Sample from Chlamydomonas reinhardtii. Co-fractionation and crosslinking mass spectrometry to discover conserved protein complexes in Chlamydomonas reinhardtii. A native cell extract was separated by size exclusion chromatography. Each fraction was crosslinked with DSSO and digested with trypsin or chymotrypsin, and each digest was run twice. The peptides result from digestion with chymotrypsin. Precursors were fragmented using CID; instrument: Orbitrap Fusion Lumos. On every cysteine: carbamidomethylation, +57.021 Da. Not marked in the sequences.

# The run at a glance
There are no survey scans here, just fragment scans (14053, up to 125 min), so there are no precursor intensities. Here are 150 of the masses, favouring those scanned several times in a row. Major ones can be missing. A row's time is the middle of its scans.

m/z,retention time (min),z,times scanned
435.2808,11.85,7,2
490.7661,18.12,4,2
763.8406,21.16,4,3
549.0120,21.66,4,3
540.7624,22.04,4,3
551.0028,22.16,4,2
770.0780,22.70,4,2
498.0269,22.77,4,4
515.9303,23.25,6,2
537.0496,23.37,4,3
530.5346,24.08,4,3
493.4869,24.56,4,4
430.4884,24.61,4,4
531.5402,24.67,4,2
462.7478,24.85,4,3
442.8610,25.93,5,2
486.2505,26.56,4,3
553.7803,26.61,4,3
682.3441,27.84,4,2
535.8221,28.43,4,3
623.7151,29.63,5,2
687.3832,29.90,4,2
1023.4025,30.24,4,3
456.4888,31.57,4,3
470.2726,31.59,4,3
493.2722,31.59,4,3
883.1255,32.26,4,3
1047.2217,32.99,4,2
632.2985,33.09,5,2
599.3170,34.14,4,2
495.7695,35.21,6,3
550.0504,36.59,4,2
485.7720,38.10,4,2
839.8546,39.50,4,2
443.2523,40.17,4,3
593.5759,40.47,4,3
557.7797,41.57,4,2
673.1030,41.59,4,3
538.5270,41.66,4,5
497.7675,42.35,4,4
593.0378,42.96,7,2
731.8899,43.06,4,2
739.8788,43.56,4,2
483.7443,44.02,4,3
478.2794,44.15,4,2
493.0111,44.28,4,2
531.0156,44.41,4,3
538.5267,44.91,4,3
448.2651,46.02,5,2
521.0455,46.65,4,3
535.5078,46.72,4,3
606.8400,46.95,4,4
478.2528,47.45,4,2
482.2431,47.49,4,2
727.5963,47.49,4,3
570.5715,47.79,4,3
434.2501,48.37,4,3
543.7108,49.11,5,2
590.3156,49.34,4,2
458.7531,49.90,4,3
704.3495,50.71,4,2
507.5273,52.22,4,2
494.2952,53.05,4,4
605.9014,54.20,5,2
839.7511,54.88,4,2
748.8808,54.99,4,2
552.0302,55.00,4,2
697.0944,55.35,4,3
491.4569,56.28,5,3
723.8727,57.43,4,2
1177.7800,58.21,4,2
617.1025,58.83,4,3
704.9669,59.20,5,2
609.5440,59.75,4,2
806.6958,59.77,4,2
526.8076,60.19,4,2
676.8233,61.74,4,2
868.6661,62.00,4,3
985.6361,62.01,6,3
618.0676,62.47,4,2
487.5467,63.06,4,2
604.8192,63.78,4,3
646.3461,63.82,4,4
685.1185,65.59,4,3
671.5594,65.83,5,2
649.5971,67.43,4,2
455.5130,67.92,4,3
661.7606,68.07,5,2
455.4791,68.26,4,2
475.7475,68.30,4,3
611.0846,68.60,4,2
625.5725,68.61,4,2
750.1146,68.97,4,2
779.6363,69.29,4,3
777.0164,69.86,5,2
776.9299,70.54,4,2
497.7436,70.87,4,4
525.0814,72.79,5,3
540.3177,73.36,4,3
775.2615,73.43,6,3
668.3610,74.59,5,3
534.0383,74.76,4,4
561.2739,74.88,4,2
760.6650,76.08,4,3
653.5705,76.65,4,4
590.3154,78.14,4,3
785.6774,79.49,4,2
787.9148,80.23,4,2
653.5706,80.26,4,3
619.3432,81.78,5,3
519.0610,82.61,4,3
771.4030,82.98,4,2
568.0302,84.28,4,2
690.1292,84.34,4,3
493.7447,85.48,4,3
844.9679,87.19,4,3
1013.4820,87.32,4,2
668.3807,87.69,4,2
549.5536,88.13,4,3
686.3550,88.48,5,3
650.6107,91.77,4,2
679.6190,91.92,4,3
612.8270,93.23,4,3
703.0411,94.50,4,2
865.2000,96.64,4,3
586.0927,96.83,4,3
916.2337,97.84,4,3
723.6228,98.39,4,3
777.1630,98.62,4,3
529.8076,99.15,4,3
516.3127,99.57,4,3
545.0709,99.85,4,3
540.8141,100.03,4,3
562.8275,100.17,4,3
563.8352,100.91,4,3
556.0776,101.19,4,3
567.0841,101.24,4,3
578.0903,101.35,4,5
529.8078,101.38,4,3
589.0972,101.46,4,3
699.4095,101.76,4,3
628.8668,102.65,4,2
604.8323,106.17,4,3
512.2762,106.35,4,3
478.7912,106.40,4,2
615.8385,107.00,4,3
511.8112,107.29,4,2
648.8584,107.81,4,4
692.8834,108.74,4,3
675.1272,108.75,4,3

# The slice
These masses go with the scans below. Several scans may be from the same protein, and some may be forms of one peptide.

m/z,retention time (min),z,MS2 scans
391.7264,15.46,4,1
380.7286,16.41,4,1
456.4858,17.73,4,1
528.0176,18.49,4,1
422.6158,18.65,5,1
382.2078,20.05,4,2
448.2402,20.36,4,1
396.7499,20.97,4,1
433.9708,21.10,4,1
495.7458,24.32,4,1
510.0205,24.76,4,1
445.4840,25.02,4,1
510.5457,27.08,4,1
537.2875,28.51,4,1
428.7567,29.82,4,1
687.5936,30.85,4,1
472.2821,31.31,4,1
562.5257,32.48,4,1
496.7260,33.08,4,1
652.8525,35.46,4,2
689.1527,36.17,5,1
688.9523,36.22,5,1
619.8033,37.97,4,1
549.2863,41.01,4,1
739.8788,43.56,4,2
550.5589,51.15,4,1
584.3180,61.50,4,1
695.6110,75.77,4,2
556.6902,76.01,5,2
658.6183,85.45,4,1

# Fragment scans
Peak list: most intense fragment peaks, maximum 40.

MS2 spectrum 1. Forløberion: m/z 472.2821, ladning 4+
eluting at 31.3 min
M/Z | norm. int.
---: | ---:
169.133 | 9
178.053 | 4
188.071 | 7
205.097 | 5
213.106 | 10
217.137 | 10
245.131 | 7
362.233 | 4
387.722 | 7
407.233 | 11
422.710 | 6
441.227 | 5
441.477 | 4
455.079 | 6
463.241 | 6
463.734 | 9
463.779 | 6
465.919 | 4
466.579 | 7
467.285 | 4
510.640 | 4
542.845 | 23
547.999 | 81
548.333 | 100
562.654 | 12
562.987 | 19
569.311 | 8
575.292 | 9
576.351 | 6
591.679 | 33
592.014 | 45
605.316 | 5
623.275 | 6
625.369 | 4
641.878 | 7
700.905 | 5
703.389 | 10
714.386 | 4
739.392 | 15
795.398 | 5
Putative IDs:
1. LMIKGCVPGTKKRAITL, strong, 90%
Peak identities:
a2	217.137
b2	245.131
y10(3+)	362.233
y10(2+)	542.845
y15(3+)	547.999
y15(3+) 13C	548.333
y16(3+)	591.679
y16(3+) 13C	592.014
y13(2+)	700.905

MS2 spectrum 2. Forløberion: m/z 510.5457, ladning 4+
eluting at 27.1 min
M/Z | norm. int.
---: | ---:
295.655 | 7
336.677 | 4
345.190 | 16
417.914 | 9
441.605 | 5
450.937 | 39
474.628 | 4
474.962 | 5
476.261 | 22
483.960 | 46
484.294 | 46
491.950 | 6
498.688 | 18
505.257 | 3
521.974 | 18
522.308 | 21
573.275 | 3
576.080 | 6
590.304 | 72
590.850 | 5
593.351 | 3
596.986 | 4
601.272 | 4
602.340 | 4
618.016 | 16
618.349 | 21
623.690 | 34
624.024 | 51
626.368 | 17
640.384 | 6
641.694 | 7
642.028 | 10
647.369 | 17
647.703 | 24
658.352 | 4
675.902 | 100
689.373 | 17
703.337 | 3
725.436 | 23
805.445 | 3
Putative IDs:
1. VAAAKVRRAQEAVVNGRPF, strong, 90%
Peak identities:
y5(2+)	295.655
y6-NH3(2+)	336.677
y6(2+)	345.190
b12(3+)	417.914
b13(3+)	450.937
y4	476.261
b14(3+)	483.960
b14(3+) 13C	484.294
b15(3+)	521.974
b15(3+) 13C	522.308
y5-NH3	573.275
y5	590.304
b11(2+)	590.850
y17(3+)	623.690
y17(3+) 13C	624.024
b12(2+)	626.368
y18(3+)	647.369
y18(3+) 13C	647.703
b13(2+)	675.902
y6	689.373
b14(2+)	725.436

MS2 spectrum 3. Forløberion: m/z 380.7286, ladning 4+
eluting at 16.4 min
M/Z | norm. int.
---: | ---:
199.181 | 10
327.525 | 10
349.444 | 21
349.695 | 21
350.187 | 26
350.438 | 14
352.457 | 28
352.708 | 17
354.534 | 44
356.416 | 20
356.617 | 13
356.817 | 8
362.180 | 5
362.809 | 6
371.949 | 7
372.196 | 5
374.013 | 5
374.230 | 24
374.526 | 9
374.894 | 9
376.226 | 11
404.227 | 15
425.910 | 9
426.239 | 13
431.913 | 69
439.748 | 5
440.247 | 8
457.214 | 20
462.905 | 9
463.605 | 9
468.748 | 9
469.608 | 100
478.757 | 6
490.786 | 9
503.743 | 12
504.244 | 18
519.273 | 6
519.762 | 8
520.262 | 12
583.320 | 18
Putative IDs:
1. IIKKTEARYREL, very strong, 99%
Peak identities:
a2	199.181
y11(4+)	352.457
y11(4+) 13C	352.708
p-H2O(4+)	376.226
y6(2+)	404.227
y10(3+)	431.913
b11(3+)	463.605
y7(2+)	468.748
y11(3+)	469.608
y8(2+)	519.273
y9(2+)	583.320

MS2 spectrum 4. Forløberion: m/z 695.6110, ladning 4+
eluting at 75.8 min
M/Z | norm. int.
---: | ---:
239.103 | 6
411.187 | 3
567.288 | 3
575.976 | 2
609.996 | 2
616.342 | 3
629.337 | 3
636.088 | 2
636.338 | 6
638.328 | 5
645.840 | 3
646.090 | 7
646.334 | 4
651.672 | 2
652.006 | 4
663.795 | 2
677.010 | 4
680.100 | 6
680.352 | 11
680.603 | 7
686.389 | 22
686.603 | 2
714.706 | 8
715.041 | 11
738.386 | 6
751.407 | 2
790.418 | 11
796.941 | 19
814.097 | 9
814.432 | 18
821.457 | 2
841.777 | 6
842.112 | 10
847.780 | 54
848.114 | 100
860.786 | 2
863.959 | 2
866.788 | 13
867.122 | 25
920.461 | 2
Putative IDs:
1. KNRKGLSQLEVEDEVTSDLARATGY, strong, 90%
Peak identities:
y2	239.103
y4	411.187
y5	567.288
b15(3+)	575.976
y6	638.328
b18(3+)	677.010
b19(3+)	714.706
b19(3+) 13C	715.041
b20(3+)	738.386
y7	751.407
b21(3+)	790.418
b22(3+)	814.097
b22(3+) 13C	814.432
b23(3+)	847.780
b23(3+) 13C	848.114
b24(3+)	866.788
b24(3+) 13C	867.122

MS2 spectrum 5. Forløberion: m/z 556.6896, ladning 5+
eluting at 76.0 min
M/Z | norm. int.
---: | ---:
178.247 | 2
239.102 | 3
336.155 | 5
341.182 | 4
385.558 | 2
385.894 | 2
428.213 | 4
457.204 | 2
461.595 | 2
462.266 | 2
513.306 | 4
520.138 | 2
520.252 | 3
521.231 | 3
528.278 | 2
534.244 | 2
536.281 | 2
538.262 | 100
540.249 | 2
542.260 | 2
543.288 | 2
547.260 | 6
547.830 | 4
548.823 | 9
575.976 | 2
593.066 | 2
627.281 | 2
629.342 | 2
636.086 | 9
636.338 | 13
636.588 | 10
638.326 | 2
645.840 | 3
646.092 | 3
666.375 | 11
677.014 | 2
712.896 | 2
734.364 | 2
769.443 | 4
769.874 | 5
Same neutral mass as scan 4, at another charge and at about the same time. The peaks in common include that scan's b15(3+), b18(3+), y2 and y6.
Putative IDs:
1. KNRKGLSQLEVEDEVTSDLARATGY, strong, 90%
Peak identities:
y2	239.102
b10(3+)	385.558
b10(3+) 13C	385.894
b12(3+)	461.595
b9(2+)	513.306
b15(3+)	575.976
y6	638.326
b18(3+)	677.014

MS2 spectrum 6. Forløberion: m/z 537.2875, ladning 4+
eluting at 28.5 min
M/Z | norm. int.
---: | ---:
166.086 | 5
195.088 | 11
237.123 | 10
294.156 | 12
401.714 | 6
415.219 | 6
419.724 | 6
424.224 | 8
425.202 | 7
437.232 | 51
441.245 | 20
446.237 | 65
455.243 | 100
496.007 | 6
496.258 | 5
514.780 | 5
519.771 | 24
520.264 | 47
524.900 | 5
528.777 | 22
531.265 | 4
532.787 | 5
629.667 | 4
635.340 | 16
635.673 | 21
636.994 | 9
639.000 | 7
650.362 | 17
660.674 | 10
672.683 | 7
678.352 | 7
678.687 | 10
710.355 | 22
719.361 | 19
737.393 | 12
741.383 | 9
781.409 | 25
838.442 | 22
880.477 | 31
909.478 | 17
Putative IDs:
1. IESKYGKDIHDKNWAKTL, weak, 60%
Peak identities:
p-H2O(4+)	532.787
y16(3+)	635.340
y16(3+) 13C	635.673
b6	678.352

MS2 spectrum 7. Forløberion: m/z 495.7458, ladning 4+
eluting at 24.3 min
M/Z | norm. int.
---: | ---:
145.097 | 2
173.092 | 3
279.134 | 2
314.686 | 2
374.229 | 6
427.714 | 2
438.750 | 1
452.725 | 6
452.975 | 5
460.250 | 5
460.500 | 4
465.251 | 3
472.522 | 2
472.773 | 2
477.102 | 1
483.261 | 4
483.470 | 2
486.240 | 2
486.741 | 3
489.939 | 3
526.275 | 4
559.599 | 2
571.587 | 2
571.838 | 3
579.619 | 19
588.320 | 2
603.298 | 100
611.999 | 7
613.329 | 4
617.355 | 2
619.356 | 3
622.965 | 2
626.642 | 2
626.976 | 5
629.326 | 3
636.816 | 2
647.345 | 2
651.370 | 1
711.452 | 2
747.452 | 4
Putative IDs:
1. TAACEACQKSIEASRGKL, strong, 90%
Peak identities:
a2	145.097
b2	173.092
y16(4+)	452.725
y16(4+) 13C	452.975
y13(3+)	483.261
y14(3+)	526.275
y15(3+)	579.619
y16(3+)	603.298
y17(3+)	626.976

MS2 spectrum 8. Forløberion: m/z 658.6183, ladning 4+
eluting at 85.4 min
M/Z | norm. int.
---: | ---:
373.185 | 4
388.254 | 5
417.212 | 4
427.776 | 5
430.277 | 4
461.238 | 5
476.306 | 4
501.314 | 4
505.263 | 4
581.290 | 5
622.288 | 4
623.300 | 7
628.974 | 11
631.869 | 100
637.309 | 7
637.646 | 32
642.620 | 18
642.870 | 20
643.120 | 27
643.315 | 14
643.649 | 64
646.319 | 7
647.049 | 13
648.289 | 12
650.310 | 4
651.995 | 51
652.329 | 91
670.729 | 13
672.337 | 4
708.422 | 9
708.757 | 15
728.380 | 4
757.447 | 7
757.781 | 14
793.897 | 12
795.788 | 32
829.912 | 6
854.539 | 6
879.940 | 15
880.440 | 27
Putative IDs:
1. M(ox)VDFLAGGLSAAVSKTAAAPIERVKL, weak, 60%
Peak identities:
y7(2+)	427.776
b5	622.288
p-CH4SO(4+)	642.620
p-CH4SO(4+) 13C	642.870
p-CH4SO(4+) 13C2	643.120
y20(3+)	647.049
y21(3+)	670.729
y22(3+)	708.422
y22(3+) 13C	708.757
y23(3+)	757.447
y23(3+) 13C	757.781
y24(3+)	795.788
y7	854.539

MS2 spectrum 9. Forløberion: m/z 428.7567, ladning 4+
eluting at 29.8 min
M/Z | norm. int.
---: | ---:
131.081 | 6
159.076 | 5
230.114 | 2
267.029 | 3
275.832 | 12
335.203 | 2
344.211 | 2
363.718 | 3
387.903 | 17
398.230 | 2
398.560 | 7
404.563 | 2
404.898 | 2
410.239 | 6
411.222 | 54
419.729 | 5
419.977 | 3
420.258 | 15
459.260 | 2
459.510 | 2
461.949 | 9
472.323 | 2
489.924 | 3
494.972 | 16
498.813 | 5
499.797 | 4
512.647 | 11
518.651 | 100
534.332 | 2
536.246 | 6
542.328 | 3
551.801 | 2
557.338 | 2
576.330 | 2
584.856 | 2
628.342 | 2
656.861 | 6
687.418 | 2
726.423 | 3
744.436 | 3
Putative IDs:
1. SAAVSKTAAAPIERVKL, strong, 90%
Peak identities:
a2	131.081
b2	159.076
b3	230.114
int. APIE	411.222
y13(3+)	461.949
y14(3+)	494.972
y9(2+)	498.813
y15(3+)	518.651
y10(2+)	534.332
y16(3+)	542.328
y11(2+)	584.856

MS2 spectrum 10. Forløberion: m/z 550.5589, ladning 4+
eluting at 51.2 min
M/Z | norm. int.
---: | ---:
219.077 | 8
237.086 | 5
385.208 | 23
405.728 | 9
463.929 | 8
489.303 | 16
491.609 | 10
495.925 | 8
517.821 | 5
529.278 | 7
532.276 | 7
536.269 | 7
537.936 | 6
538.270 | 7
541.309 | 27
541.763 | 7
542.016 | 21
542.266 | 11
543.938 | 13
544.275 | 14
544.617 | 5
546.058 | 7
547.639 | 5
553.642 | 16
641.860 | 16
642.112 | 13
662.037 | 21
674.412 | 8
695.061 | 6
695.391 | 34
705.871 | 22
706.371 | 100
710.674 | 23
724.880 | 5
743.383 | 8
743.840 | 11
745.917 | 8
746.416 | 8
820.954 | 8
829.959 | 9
Putative IDs:
1. ERAALPATPEEERKKLLTF, weak, 60%
Peak identities:
b8(2+)	405.728
y11(3+)	463.929
y8(2+)	517.821
b5	541.309
p-H2O(4+)	546.058
y14(3+)	553.642
y11(2+)	695.391
y12(2+)	745.917
y12(2+) 13C	746.416
y14-H2O(2+)	820.954
y14(2+)	829.959

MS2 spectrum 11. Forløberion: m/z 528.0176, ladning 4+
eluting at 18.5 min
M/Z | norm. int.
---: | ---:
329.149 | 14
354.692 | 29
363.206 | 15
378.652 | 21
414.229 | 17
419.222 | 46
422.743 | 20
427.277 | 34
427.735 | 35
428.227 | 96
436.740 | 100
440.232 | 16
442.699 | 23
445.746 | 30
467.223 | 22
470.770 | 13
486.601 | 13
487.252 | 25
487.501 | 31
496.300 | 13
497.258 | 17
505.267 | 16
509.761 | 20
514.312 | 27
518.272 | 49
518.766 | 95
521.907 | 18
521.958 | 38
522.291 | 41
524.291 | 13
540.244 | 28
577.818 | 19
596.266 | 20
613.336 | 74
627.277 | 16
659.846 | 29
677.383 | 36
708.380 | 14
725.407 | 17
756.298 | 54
Putative IDs:
1. SKRRVSPEDVAKCEERY, strong, 90%
Peak identities:
y5(2+)	378.652
y6(2+)	442.699
y3	467.223
b8(2+)	470.770
b13(3+)	505.267
b10(2+)	577.818
y4	596.266
b11(2+)	613.336
b12(2+)	677.383
y5	756.298

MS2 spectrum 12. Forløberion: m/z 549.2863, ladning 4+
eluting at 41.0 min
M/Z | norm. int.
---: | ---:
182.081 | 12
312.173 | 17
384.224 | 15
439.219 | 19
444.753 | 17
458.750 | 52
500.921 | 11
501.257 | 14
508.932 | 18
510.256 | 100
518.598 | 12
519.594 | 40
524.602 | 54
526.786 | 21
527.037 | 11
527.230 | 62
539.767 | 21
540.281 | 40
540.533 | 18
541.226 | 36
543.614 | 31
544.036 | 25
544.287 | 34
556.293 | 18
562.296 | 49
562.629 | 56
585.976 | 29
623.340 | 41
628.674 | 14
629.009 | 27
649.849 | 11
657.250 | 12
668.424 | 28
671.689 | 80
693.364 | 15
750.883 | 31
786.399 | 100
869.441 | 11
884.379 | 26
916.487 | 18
Putative IDs:
1. LVDVKKGAADEATSDALAKEY, strong, 90%
Peak identities:
y1	182.081
y5(2+)	312.173
y3	439.219
b15(3+)	500.921
b15(3+) 13C	501.257
y4	510.256
b16(3+)	524.602
b17(3+)	562.296
b17(3+) 13C	562.629
b18(3+)	585.976
y5	623.340
b19(3+)	628.674
b19(3+) 13C	629.009
b13(2+)	649.849
b20(3+)	671.689
b14(2+)	693.364
b15(2+)	750.883
b16(2+)	786.399

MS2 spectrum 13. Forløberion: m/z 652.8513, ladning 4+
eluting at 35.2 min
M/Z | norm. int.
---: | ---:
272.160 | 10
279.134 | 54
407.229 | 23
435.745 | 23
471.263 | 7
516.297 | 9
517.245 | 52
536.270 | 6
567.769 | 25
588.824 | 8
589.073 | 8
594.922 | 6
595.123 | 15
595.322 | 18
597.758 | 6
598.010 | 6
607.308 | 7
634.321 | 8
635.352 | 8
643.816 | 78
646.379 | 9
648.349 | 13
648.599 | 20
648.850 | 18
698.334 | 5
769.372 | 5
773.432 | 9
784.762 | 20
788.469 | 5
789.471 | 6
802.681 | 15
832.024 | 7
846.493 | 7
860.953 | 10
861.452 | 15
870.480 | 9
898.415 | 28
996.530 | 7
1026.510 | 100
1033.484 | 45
Putative IDs:
1. QQPVLKKAFQDDTPAAPPPKREF, weak, 60%
Peak identities:
y7(2+)	435.745
y8(2+)	471.263
y21(4+)	588.824
y21(4+) 13C	589.073
p-H2O(4+)	648.349
p-NH3(4+)	648.599
p-NH3(4+) 13C	648.850
y6	773.432
y21(3+)	784.762
b16-H2O(2+)	860.953
b16-NH3(2+)	861.452
y7	870.480

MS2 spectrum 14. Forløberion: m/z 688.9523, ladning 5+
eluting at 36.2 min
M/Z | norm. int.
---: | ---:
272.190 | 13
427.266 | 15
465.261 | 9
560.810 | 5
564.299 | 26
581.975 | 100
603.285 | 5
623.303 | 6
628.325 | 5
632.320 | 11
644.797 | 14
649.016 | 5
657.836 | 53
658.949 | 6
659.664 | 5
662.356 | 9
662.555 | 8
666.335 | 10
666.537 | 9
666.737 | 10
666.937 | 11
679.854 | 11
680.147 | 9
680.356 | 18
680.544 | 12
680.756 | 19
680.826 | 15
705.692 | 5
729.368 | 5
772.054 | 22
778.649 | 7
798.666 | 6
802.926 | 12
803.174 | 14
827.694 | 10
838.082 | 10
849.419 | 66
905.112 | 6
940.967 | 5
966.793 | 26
Putative IDs:
1. TVRRAAATNADGAAGAGADGRSGVSAAEAEADRRVL, weak, 60%
Peak identities:
y4(2+)	272.190
y8(2+)	465.261
b11(2+)	564.299
y17(3+)	581.975
b13(2+)	628.325
y22(3+)	705.692
y23(3+)	729.368
y25(3+)	772.054
b28(3+)	838.082
b19(2+)	849.419
b32(3+)	966.793

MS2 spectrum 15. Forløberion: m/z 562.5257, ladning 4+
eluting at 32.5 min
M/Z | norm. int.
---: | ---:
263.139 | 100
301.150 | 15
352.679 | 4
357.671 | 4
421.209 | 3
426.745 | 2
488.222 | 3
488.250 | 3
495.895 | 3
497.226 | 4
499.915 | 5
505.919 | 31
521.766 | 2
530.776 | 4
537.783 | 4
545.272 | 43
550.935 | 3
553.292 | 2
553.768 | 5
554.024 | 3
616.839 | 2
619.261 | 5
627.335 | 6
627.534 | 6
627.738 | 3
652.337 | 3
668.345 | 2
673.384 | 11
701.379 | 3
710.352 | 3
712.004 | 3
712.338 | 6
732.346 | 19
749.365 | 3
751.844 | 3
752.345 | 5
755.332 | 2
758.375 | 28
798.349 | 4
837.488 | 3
Putative IDs:
1. LCRSGSAPDTQVISDNVKHY, strong, 90%
Peak identities:
b7-H2O(2+)	357.671
y8(2+)	488.250
y13(3+)	505.919
y9(2+)	537.783
y11(2+)	652.337
y19(3+)	712.004
y19(3+) 13C	712.338
b7	732.346
y13-H2O(2+)	749.365
y13(2+)	758.375

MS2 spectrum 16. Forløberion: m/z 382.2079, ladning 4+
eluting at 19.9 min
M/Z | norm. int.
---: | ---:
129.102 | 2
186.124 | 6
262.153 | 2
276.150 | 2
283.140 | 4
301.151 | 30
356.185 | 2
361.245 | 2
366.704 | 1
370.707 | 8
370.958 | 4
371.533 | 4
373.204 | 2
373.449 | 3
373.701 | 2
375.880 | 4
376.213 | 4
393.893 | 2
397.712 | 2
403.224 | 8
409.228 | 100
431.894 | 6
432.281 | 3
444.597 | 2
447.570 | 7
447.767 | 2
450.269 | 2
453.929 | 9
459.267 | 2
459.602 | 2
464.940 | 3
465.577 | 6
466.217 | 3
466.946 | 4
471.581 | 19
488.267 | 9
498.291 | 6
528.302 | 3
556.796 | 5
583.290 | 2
Putative IDs:
1. GKDIHDKNWAKTL, very strong, 99%
Peak identities:
b2	186.124
b5(2+)	276.150
b3-H2O	283.140
b3	301.151
y3	361.245
y6(2+)	366.704
y9(3+)	371.533
b7(2+)	397.712
y10(3+)	409.228
b11(3+)	431.894
y4	432.281
y11(3+)	447.570
b12(3+)	465.577
y8(2+)	488.267
y9(2+)	556.796
b10(2+)	583.290

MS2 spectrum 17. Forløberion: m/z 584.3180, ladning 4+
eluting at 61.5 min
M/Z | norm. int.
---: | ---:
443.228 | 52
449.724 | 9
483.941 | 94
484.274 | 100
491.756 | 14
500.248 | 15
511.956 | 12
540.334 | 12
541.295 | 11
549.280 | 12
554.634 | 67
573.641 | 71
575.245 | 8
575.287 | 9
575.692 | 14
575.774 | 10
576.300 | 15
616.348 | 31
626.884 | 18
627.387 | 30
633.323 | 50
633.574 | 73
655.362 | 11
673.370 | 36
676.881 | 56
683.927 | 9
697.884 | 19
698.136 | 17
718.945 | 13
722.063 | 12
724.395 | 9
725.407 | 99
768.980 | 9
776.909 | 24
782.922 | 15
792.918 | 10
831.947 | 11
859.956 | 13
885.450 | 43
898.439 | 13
Putative IDs:
1. CKTIIGPDPPGLQRGNGRLVW, strong, 90%
Peak identities:
b8(2+)	443.228
y13(3+)	483.941
y13(3+) 13C	484.274
b9(2+)	491.756
y15(3+)	554.634
y16(3+)	573.641
b5	616.348
b6-H2O	655.362
b6	673.370
y12(2+)	676.881
y13(2+)	725.407
y14(2+)	782.922
y16(2+)	859.956
b8	885.450

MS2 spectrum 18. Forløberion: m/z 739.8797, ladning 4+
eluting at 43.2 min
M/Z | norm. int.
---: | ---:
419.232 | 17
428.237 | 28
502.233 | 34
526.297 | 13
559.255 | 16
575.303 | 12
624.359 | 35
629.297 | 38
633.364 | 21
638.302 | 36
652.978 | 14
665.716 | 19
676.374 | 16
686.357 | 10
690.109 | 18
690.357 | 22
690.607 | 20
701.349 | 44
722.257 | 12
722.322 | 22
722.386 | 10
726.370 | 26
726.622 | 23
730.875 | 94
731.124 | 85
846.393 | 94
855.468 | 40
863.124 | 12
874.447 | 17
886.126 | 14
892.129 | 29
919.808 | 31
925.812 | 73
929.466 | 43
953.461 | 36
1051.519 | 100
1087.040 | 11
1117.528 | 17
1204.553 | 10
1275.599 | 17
Putative IDs:
1. VATEQRVAPVTLPSGRTLHPSQCTSTY, strong, 90%
Peak identities:
b8-H2O(2+)	419.232
b8(2+)	428.237
b10(2+)	526.297
b12-H2O(2+)	624.359
b12(2+)	633.364
y19(3+)	701.349
y15(2+)	846.393
b8	855.468
b24(3+)	863.124
b25(3+)	892.129
b26(3+)	925.812
y25(3+)	929.466
y17(2+)	953.461
y19(2+)	1051.519
y20(2+)	1087.040

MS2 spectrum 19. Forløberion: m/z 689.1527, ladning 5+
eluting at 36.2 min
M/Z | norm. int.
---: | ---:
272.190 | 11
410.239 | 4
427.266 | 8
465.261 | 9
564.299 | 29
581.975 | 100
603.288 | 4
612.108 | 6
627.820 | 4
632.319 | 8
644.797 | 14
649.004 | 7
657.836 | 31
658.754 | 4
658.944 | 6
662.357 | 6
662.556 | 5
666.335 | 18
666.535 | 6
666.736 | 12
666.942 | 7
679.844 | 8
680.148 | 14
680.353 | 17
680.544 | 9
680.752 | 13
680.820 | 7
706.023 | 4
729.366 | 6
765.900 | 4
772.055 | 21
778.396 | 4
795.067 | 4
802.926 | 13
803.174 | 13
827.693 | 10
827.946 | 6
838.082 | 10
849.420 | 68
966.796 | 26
Putative IDs:
1. TVRRAAATNADGAAGAGADGRSGVSAAEAEADRRVL via the M+1 peak, weak, 60%
Peak identities:
y4(2+)	272.190
y8(2+)	465.261
b11(2+)	564.299
y17(3+)	581.975
y23(3+)	729.366
y15(2+)	765.900
y25(3+)	772.055
b27(3+)	795.067
b28(3+)	838.082
b19(2+)	849.420
b32(3+)	966.796

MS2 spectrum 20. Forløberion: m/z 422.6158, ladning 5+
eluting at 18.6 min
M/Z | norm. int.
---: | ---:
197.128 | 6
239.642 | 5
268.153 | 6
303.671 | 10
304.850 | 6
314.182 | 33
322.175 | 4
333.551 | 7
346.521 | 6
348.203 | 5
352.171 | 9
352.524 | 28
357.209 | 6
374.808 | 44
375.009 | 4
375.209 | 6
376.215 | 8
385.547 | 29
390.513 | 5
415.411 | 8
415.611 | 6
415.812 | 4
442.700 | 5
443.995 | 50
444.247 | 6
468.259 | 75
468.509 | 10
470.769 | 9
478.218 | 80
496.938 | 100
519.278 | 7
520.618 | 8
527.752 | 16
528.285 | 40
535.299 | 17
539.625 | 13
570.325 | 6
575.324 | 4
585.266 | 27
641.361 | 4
Putative IDs:
1. SKRRVSPEDVAKCEERY, strong, 90%
Peak identities:
b8(3+)	314.182
y8(3+)	352.171
b9(3+)	352.524
b10(3+)	385.547
y9(3+)	390.513
y6(2+)	442.700
b8(2+)	470.769
y7(2+)	478.218
b9-H2O(2+)	519.278
y8(2+)	527.752
b9(2+)	528.285
y9(2+)	585.266

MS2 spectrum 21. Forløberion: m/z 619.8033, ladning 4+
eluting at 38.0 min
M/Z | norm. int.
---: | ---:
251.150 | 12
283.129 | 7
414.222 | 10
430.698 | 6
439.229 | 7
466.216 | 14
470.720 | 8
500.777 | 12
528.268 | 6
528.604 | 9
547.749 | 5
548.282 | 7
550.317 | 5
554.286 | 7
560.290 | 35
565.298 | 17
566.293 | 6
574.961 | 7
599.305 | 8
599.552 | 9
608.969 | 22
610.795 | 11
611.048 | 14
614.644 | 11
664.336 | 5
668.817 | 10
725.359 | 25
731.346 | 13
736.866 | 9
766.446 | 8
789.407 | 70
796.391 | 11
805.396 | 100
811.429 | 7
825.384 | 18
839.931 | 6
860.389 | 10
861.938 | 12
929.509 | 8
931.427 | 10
Putative IDs:
1. RLGEAAGATPTPLDADSRDRM(ox)M(ox)L, weak, 60%
Peak identities:
y4-NH3(2+)	283.129
b9(2+)	414.222
b4-NH3	439.229
y7(2+)	470.720
y6-CH4SO	789.407
y14(2+)	825.384
y17-NH3(2+)	931.427

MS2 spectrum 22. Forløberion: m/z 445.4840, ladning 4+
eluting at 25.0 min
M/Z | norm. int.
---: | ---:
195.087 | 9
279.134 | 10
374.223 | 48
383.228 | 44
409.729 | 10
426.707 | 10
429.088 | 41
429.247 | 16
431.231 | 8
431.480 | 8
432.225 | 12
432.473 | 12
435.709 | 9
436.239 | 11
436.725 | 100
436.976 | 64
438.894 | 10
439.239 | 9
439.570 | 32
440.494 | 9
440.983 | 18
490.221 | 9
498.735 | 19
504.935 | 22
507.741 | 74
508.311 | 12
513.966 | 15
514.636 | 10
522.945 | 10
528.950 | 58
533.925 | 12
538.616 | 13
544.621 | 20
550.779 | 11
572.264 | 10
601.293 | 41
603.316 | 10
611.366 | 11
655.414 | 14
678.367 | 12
Putative IDs:
1. GHGRFQTTEEKLKTF, strong, 90%
Peak identities:
b2	195.087
y6-H2O(2+)	374.223
y6(2+)	383.228
y14(4+)	431.231
y14(4+) 13C	431.480
y7-NH3(2+)	439.239
p-H2O(4+)	440.983
b9-H2O(2+)	498.735
b13(3+)	504.935
b9(2+)	507.741
y4	508.311
y13(3+)	528.950
b14(3+)	538.616
b10(2+)	572.264

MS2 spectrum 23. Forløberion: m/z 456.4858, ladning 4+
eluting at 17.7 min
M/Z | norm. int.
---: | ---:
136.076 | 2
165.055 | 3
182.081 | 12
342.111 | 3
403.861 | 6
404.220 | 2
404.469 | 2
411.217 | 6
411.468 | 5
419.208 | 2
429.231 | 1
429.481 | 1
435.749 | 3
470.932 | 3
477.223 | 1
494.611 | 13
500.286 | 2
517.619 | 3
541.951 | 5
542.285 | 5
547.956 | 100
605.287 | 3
Putative IDs:
1. ASRKRGVDPTKDVACY, strong, 90%
Peak identities:
imm(Y)	136.076
y1	182.081
y2	342.111
b8(2+)	435.749
b13(3+)	470.932
y8(2+)	477.223
b14(3+)	494.611
b15(3+)	547.956

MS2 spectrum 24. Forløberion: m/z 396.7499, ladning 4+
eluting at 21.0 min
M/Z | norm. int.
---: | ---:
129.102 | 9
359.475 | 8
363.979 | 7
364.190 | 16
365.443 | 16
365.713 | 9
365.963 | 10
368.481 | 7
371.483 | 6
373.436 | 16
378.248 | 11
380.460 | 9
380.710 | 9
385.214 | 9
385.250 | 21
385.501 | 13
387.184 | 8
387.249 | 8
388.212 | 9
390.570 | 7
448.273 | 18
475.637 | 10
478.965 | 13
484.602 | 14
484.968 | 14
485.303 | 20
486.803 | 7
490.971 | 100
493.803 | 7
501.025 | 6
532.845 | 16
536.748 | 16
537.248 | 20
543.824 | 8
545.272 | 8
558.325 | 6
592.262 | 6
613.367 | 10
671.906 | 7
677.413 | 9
Putative IDs:
1. IKKVEERALGTKVL, strong, 95%
Peak identities:
y13(4+)	368.481
y12(3+)	448.273
b13(3+)	484.968
b13(3+) 13C	485.303
y13(3+)	490.971
y9(2+)	493.803
y10(2+)	558.325
b11(2+)	613.367
y12(2+)	671.906
b12(2+)	677.413

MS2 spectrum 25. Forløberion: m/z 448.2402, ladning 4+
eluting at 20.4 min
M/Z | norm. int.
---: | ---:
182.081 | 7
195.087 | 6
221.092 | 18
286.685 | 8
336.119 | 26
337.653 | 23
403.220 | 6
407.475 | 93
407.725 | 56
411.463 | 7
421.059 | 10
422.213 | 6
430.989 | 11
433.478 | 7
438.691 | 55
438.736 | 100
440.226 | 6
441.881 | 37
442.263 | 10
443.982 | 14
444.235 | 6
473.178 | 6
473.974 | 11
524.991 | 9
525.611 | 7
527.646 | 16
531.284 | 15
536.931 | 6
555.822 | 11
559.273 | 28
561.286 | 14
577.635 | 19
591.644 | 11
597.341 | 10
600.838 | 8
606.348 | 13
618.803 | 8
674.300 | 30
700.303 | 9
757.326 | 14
Putative IDs:
1. RLQRDLERAERQGY, strong, 90%
Peak identities:
y1	182.081
y2-H2O	221.092
y7(2+)	440.226
p-NH3(4+)	443.982
p-NH3(4+) 13C	444.235
y9(2+)	561.286
y10(2+)	618.803

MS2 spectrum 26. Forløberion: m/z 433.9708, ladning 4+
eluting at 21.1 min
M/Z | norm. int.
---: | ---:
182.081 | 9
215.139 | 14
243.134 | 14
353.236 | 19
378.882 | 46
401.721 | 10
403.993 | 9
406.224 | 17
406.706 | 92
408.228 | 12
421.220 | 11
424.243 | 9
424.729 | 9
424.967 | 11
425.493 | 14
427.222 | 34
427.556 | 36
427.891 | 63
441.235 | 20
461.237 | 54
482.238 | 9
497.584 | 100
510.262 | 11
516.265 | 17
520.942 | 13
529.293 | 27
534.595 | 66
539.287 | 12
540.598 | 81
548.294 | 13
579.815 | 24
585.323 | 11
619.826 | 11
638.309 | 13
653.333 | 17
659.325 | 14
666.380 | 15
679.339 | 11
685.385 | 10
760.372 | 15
Putative IDs:
1. IESKYGKDIHDKNW, moderate, 80%
Peak identities:
a2	215.139
b2	243.134
y6(2+)	406.706
b4-NH3	441.235
b8(2+)	461.237
y12(3+)	497.584
b13(3+)	510.262
y13(3+)	540.598
y10(2+)	638.309

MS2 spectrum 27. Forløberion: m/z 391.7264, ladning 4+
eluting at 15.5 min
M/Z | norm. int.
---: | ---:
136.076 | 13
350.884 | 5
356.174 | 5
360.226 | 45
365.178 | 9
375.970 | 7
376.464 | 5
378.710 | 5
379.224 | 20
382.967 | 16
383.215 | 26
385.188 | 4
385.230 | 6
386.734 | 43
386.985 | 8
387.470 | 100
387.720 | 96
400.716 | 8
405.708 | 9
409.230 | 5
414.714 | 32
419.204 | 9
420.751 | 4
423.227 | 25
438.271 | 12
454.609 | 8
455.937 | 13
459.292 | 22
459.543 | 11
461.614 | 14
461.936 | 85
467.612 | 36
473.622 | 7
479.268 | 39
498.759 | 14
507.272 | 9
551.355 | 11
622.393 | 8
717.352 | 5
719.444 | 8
Putative IDs:
1. KERTGSSVPAIKKY, strong, 90%
Peak identities:
imm(Y)	136.076
y6(2+)	360.226
b7-NH3(2+)	365.178
p-NH3(4+)	387.470
p-NH3(4+) 13C	387.720
b8-NH3(2+)	414.714
b8(2+)	423.227
y3	438.271
y13(3+)	479.268
b10-NH3(2+)	498.759
b10(2+)	507.272
y4	551.355
y5	622.393
y6	719.444

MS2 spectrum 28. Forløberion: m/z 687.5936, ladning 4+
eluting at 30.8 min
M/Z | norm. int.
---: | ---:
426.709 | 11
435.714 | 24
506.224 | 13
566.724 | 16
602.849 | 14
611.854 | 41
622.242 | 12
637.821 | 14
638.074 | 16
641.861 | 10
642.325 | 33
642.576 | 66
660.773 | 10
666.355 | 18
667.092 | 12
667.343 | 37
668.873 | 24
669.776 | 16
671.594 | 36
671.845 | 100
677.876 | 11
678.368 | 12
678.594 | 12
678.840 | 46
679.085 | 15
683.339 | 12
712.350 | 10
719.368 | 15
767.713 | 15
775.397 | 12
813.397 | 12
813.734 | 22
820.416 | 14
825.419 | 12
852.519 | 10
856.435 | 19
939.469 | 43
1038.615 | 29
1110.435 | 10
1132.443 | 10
Putative IDs:
1. AM(ox)TRDSSSGGSIRLITLDGTGAHHKY, weak, 60%
Peak identities:
y8-H2O(2+)	426.709
y8(2+)	435.714
p-CH4SO(4+)	671.594
p-CH4SO(4+) 13C	671.845
p-NH3(4+)	683.339
y6	712.350
b23(3+)	767.713
y7	813.397
b16(2+)	825.419
b18(2+)	939.469

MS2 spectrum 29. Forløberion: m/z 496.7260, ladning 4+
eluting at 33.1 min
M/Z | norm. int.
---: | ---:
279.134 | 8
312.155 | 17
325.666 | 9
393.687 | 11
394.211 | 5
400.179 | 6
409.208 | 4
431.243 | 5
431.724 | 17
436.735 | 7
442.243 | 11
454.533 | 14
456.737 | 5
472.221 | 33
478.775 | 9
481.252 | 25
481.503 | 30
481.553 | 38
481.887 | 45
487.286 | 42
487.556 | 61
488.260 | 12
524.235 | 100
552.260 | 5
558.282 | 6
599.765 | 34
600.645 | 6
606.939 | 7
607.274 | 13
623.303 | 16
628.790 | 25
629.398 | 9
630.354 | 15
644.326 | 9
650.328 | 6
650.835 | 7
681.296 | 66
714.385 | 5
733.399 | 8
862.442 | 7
Putative IDs:
1. KKGTDPEDDPDYVDDKF, strong, 90%
Peak identities:
y5(2+)	312.155
y6(2+)	393.687
b11(3+)	400.179
y3	409.208
b12(3+)	454.533
b13(3+)	487.556
y4	524.235
b11(2+)	599.765
b16(3+)	606.939
b16(3+) 13C	607.274
y5	623.303
b12(2+)	681.296

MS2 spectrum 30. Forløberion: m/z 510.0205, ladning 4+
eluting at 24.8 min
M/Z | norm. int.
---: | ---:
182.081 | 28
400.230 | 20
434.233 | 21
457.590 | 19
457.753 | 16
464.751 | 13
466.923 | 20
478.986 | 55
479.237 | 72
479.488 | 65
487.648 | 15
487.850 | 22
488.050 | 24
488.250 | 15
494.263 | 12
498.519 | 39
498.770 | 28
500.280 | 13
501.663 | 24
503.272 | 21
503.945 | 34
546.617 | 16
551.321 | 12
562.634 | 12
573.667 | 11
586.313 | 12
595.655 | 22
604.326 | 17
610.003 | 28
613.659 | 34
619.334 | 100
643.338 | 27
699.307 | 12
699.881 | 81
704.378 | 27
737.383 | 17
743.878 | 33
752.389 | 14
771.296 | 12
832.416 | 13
Putative IDs:
1. KRDTEGSIKAVDDAKVAAY, strong, 90%
Peak identities:
y1	182.081
b3	400.230
b12(3+)	434.233
y16(3+)	546.617
y5	551.321
b17(3+)	595.655
b18(3+)	619.334
y14(2+)	704.378
y7	737.383
b14(2+)	743.878

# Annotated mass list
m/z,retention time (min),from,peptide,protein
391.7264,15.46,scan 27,KERTGSSVPAIKKY,Uncharacterized protein (A8HRZ0)
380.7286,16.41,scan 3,IIKKTEARYREL,ATPC
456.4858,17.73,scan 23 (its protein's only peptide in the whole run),ASRKRGVDPTKDVACY,Rhodanese domain-containing protein (A0A2K3E6L6) (rests on one peptide)
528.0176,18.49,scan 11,SKRRVSPEDVAKCEERY,S1 motif domain-containing protein (A0A2K3D261)
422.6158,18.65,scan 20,SKRRVSPEDVAKCEERY,S1 motif domain-containing protein (A0A2K3D261)
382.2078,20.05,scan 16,GKDIHDKNWAKTL,Uncharacterized protein (A8HRZ0)
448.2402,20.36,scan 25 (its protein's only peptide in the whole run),RLQRDLERAERQGY,Proline dehydrogenase (A0A2K3E796) (rests on one peptide)
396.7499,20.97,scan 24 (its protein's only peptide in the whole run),IKKVEERALGTKVL,signal-recognition-particle GTPase (A0A2K3D8M7) (rests on one peptide)
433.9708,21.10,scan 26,IESKYGKDIHDKNW (uncertain),"Uncharacterized protein (A8HRZ0), if the peptide is right"
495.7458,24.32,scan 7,TAACEACQKSIEASRGKL,S1 motif domain-containing protein (A0A2K3D261)
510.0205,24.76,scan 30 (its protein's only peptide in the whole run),KRDTEGSIKAVDDAKVAAY,CCT-theta (A8IF08) (rests on one peptide)
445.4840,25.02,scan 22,GHGRFQTTEEKLKTF,Uncharacterized protein (A8ID84)
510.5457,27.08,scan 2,VAAAKVRRAQEAVVNGRPF,ATPC
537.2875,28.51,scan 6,IESKYGKDIHDKNWAKTL (uncertain),"Uncharacterized protein (A8HRZ0), if the peptide is right"
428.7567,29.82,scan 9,SAAVSKTAAAPIERVKL,ABT
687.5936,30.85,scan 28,AM(ox)TRDSSSGGSIRLITLDGTGAHHKY (uncertain),"proteasome endopeptidase complex (A8IVY4), if the peptide is right"
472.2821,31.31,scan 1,LMIKGCVPGTKKRAITL,Uncharacterized protein (A8ID84)
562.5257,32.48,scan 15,LCRSGSAPDTQVISDNVKHY,proteasome endopeptidase complex (A8IVY4)
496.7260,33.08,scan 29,KKGTDPEDDPDYVDDKF,Uncharacterized protein (A0A2K3D970)
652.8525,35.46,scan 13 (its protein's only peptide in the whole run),QQPVLKKAFQDDTPAAPPPKREF (uncertain),"PETO, if the peptide is right (rests on one peptide)"
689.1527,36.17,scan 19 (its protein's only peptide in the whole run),TVRRAAATNADGAAGAGADGRSGVSAAEAEADRRVL via the M+1 peak (uncertain),"glutathione gamma-glutamylcysteinyltransferase (A0A2K3DIY5), if the peptide is right (rests on one peptide)"
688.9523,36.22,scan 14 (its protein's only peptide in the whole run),TVRRAAATNADGAAGAGADGRSGVSAAEAEADRRVL (uncertain),"glutathione gamma-glutamylcysteinyltransferase (A0A2K3DIY5), if the peptide is right (rests on one peptide)"
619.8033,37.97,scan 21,RLGEAAGATPTPLDADSRDRM(ox)M(ox)L (uncertain),"Coatomer subunit beta (A0A2K3DTG4), if the peptide is right"
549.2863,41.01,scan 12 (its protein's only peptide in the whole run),LVDVKKGAADEATSDALAKEY,Uncharacterized protein (A8HTX7) (rests on one peptide)
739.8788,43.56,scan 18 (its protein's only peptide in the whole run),VATEQRVAPVTLPSGRTLHPSQCTSTY,Uncharacterized protein (A8HYN3) (rests on one peptide)
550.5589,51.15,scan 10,ERAALPATPEEERKKLLTF (uncertain),"NADH:ubiquinone reductase (non-electrogenic) (A0A2K3CNE3), if the peptide is right"
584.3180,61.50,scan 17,CKTIIGPDPPGLQRGNGRLVW,Uncharacterized protein (A0A2K3D970)
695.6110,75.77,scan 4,KNRKGLSQLEVEDEVTSDLARATGY,Coatomer subunit beta (A0A2K3DTG4)
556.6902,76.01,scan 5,KNRKGLSQLEVEDEVTSDLARATGY,Coatomer subunit beta (A0A2K3DTG4)
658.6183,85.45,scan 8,M(ox)VDFLAGGLSAAVSKTAAAPIERVKL (uncertain),"ABT, if the peptide is right"

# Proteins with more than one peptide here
- Scans 1 and 22: 2 peptides of Uncharacterized protein (CHLRE_10g417700v5, A8ID84). These scans cover residues 323-339 and 367-381 of its 386 residues.
- Scans 2 and 3: 2 peptides of ATP synthase gamma chain, chloroplastic (ATPC, P12113). These scans cover residues 60-78 and 130-141 of its 358 residues.
- Scans 7, 11 and 20: 2 peptides of S1 motif domain-containing protein (CHLRE_12g490000v5, A0A2K3D261). These scans cover residues 87-103 and 257-274 of its 333 residues.
- Scans 16 and 27: 2 peptides of Uncharacterized protein (CHLRE_13g567450v5, A8HRZ0). These scans cover residues 62-75 and 81-93 of its 254 residues. Scans 6 and 26 may belong here too.
- Scans 17 and 29: 2 peptides of Uncharacterized protein (CHLRE_10g421300v5, A0A2K3D970). These scans cover residues 37-53 and 217-237 of its 372 residues.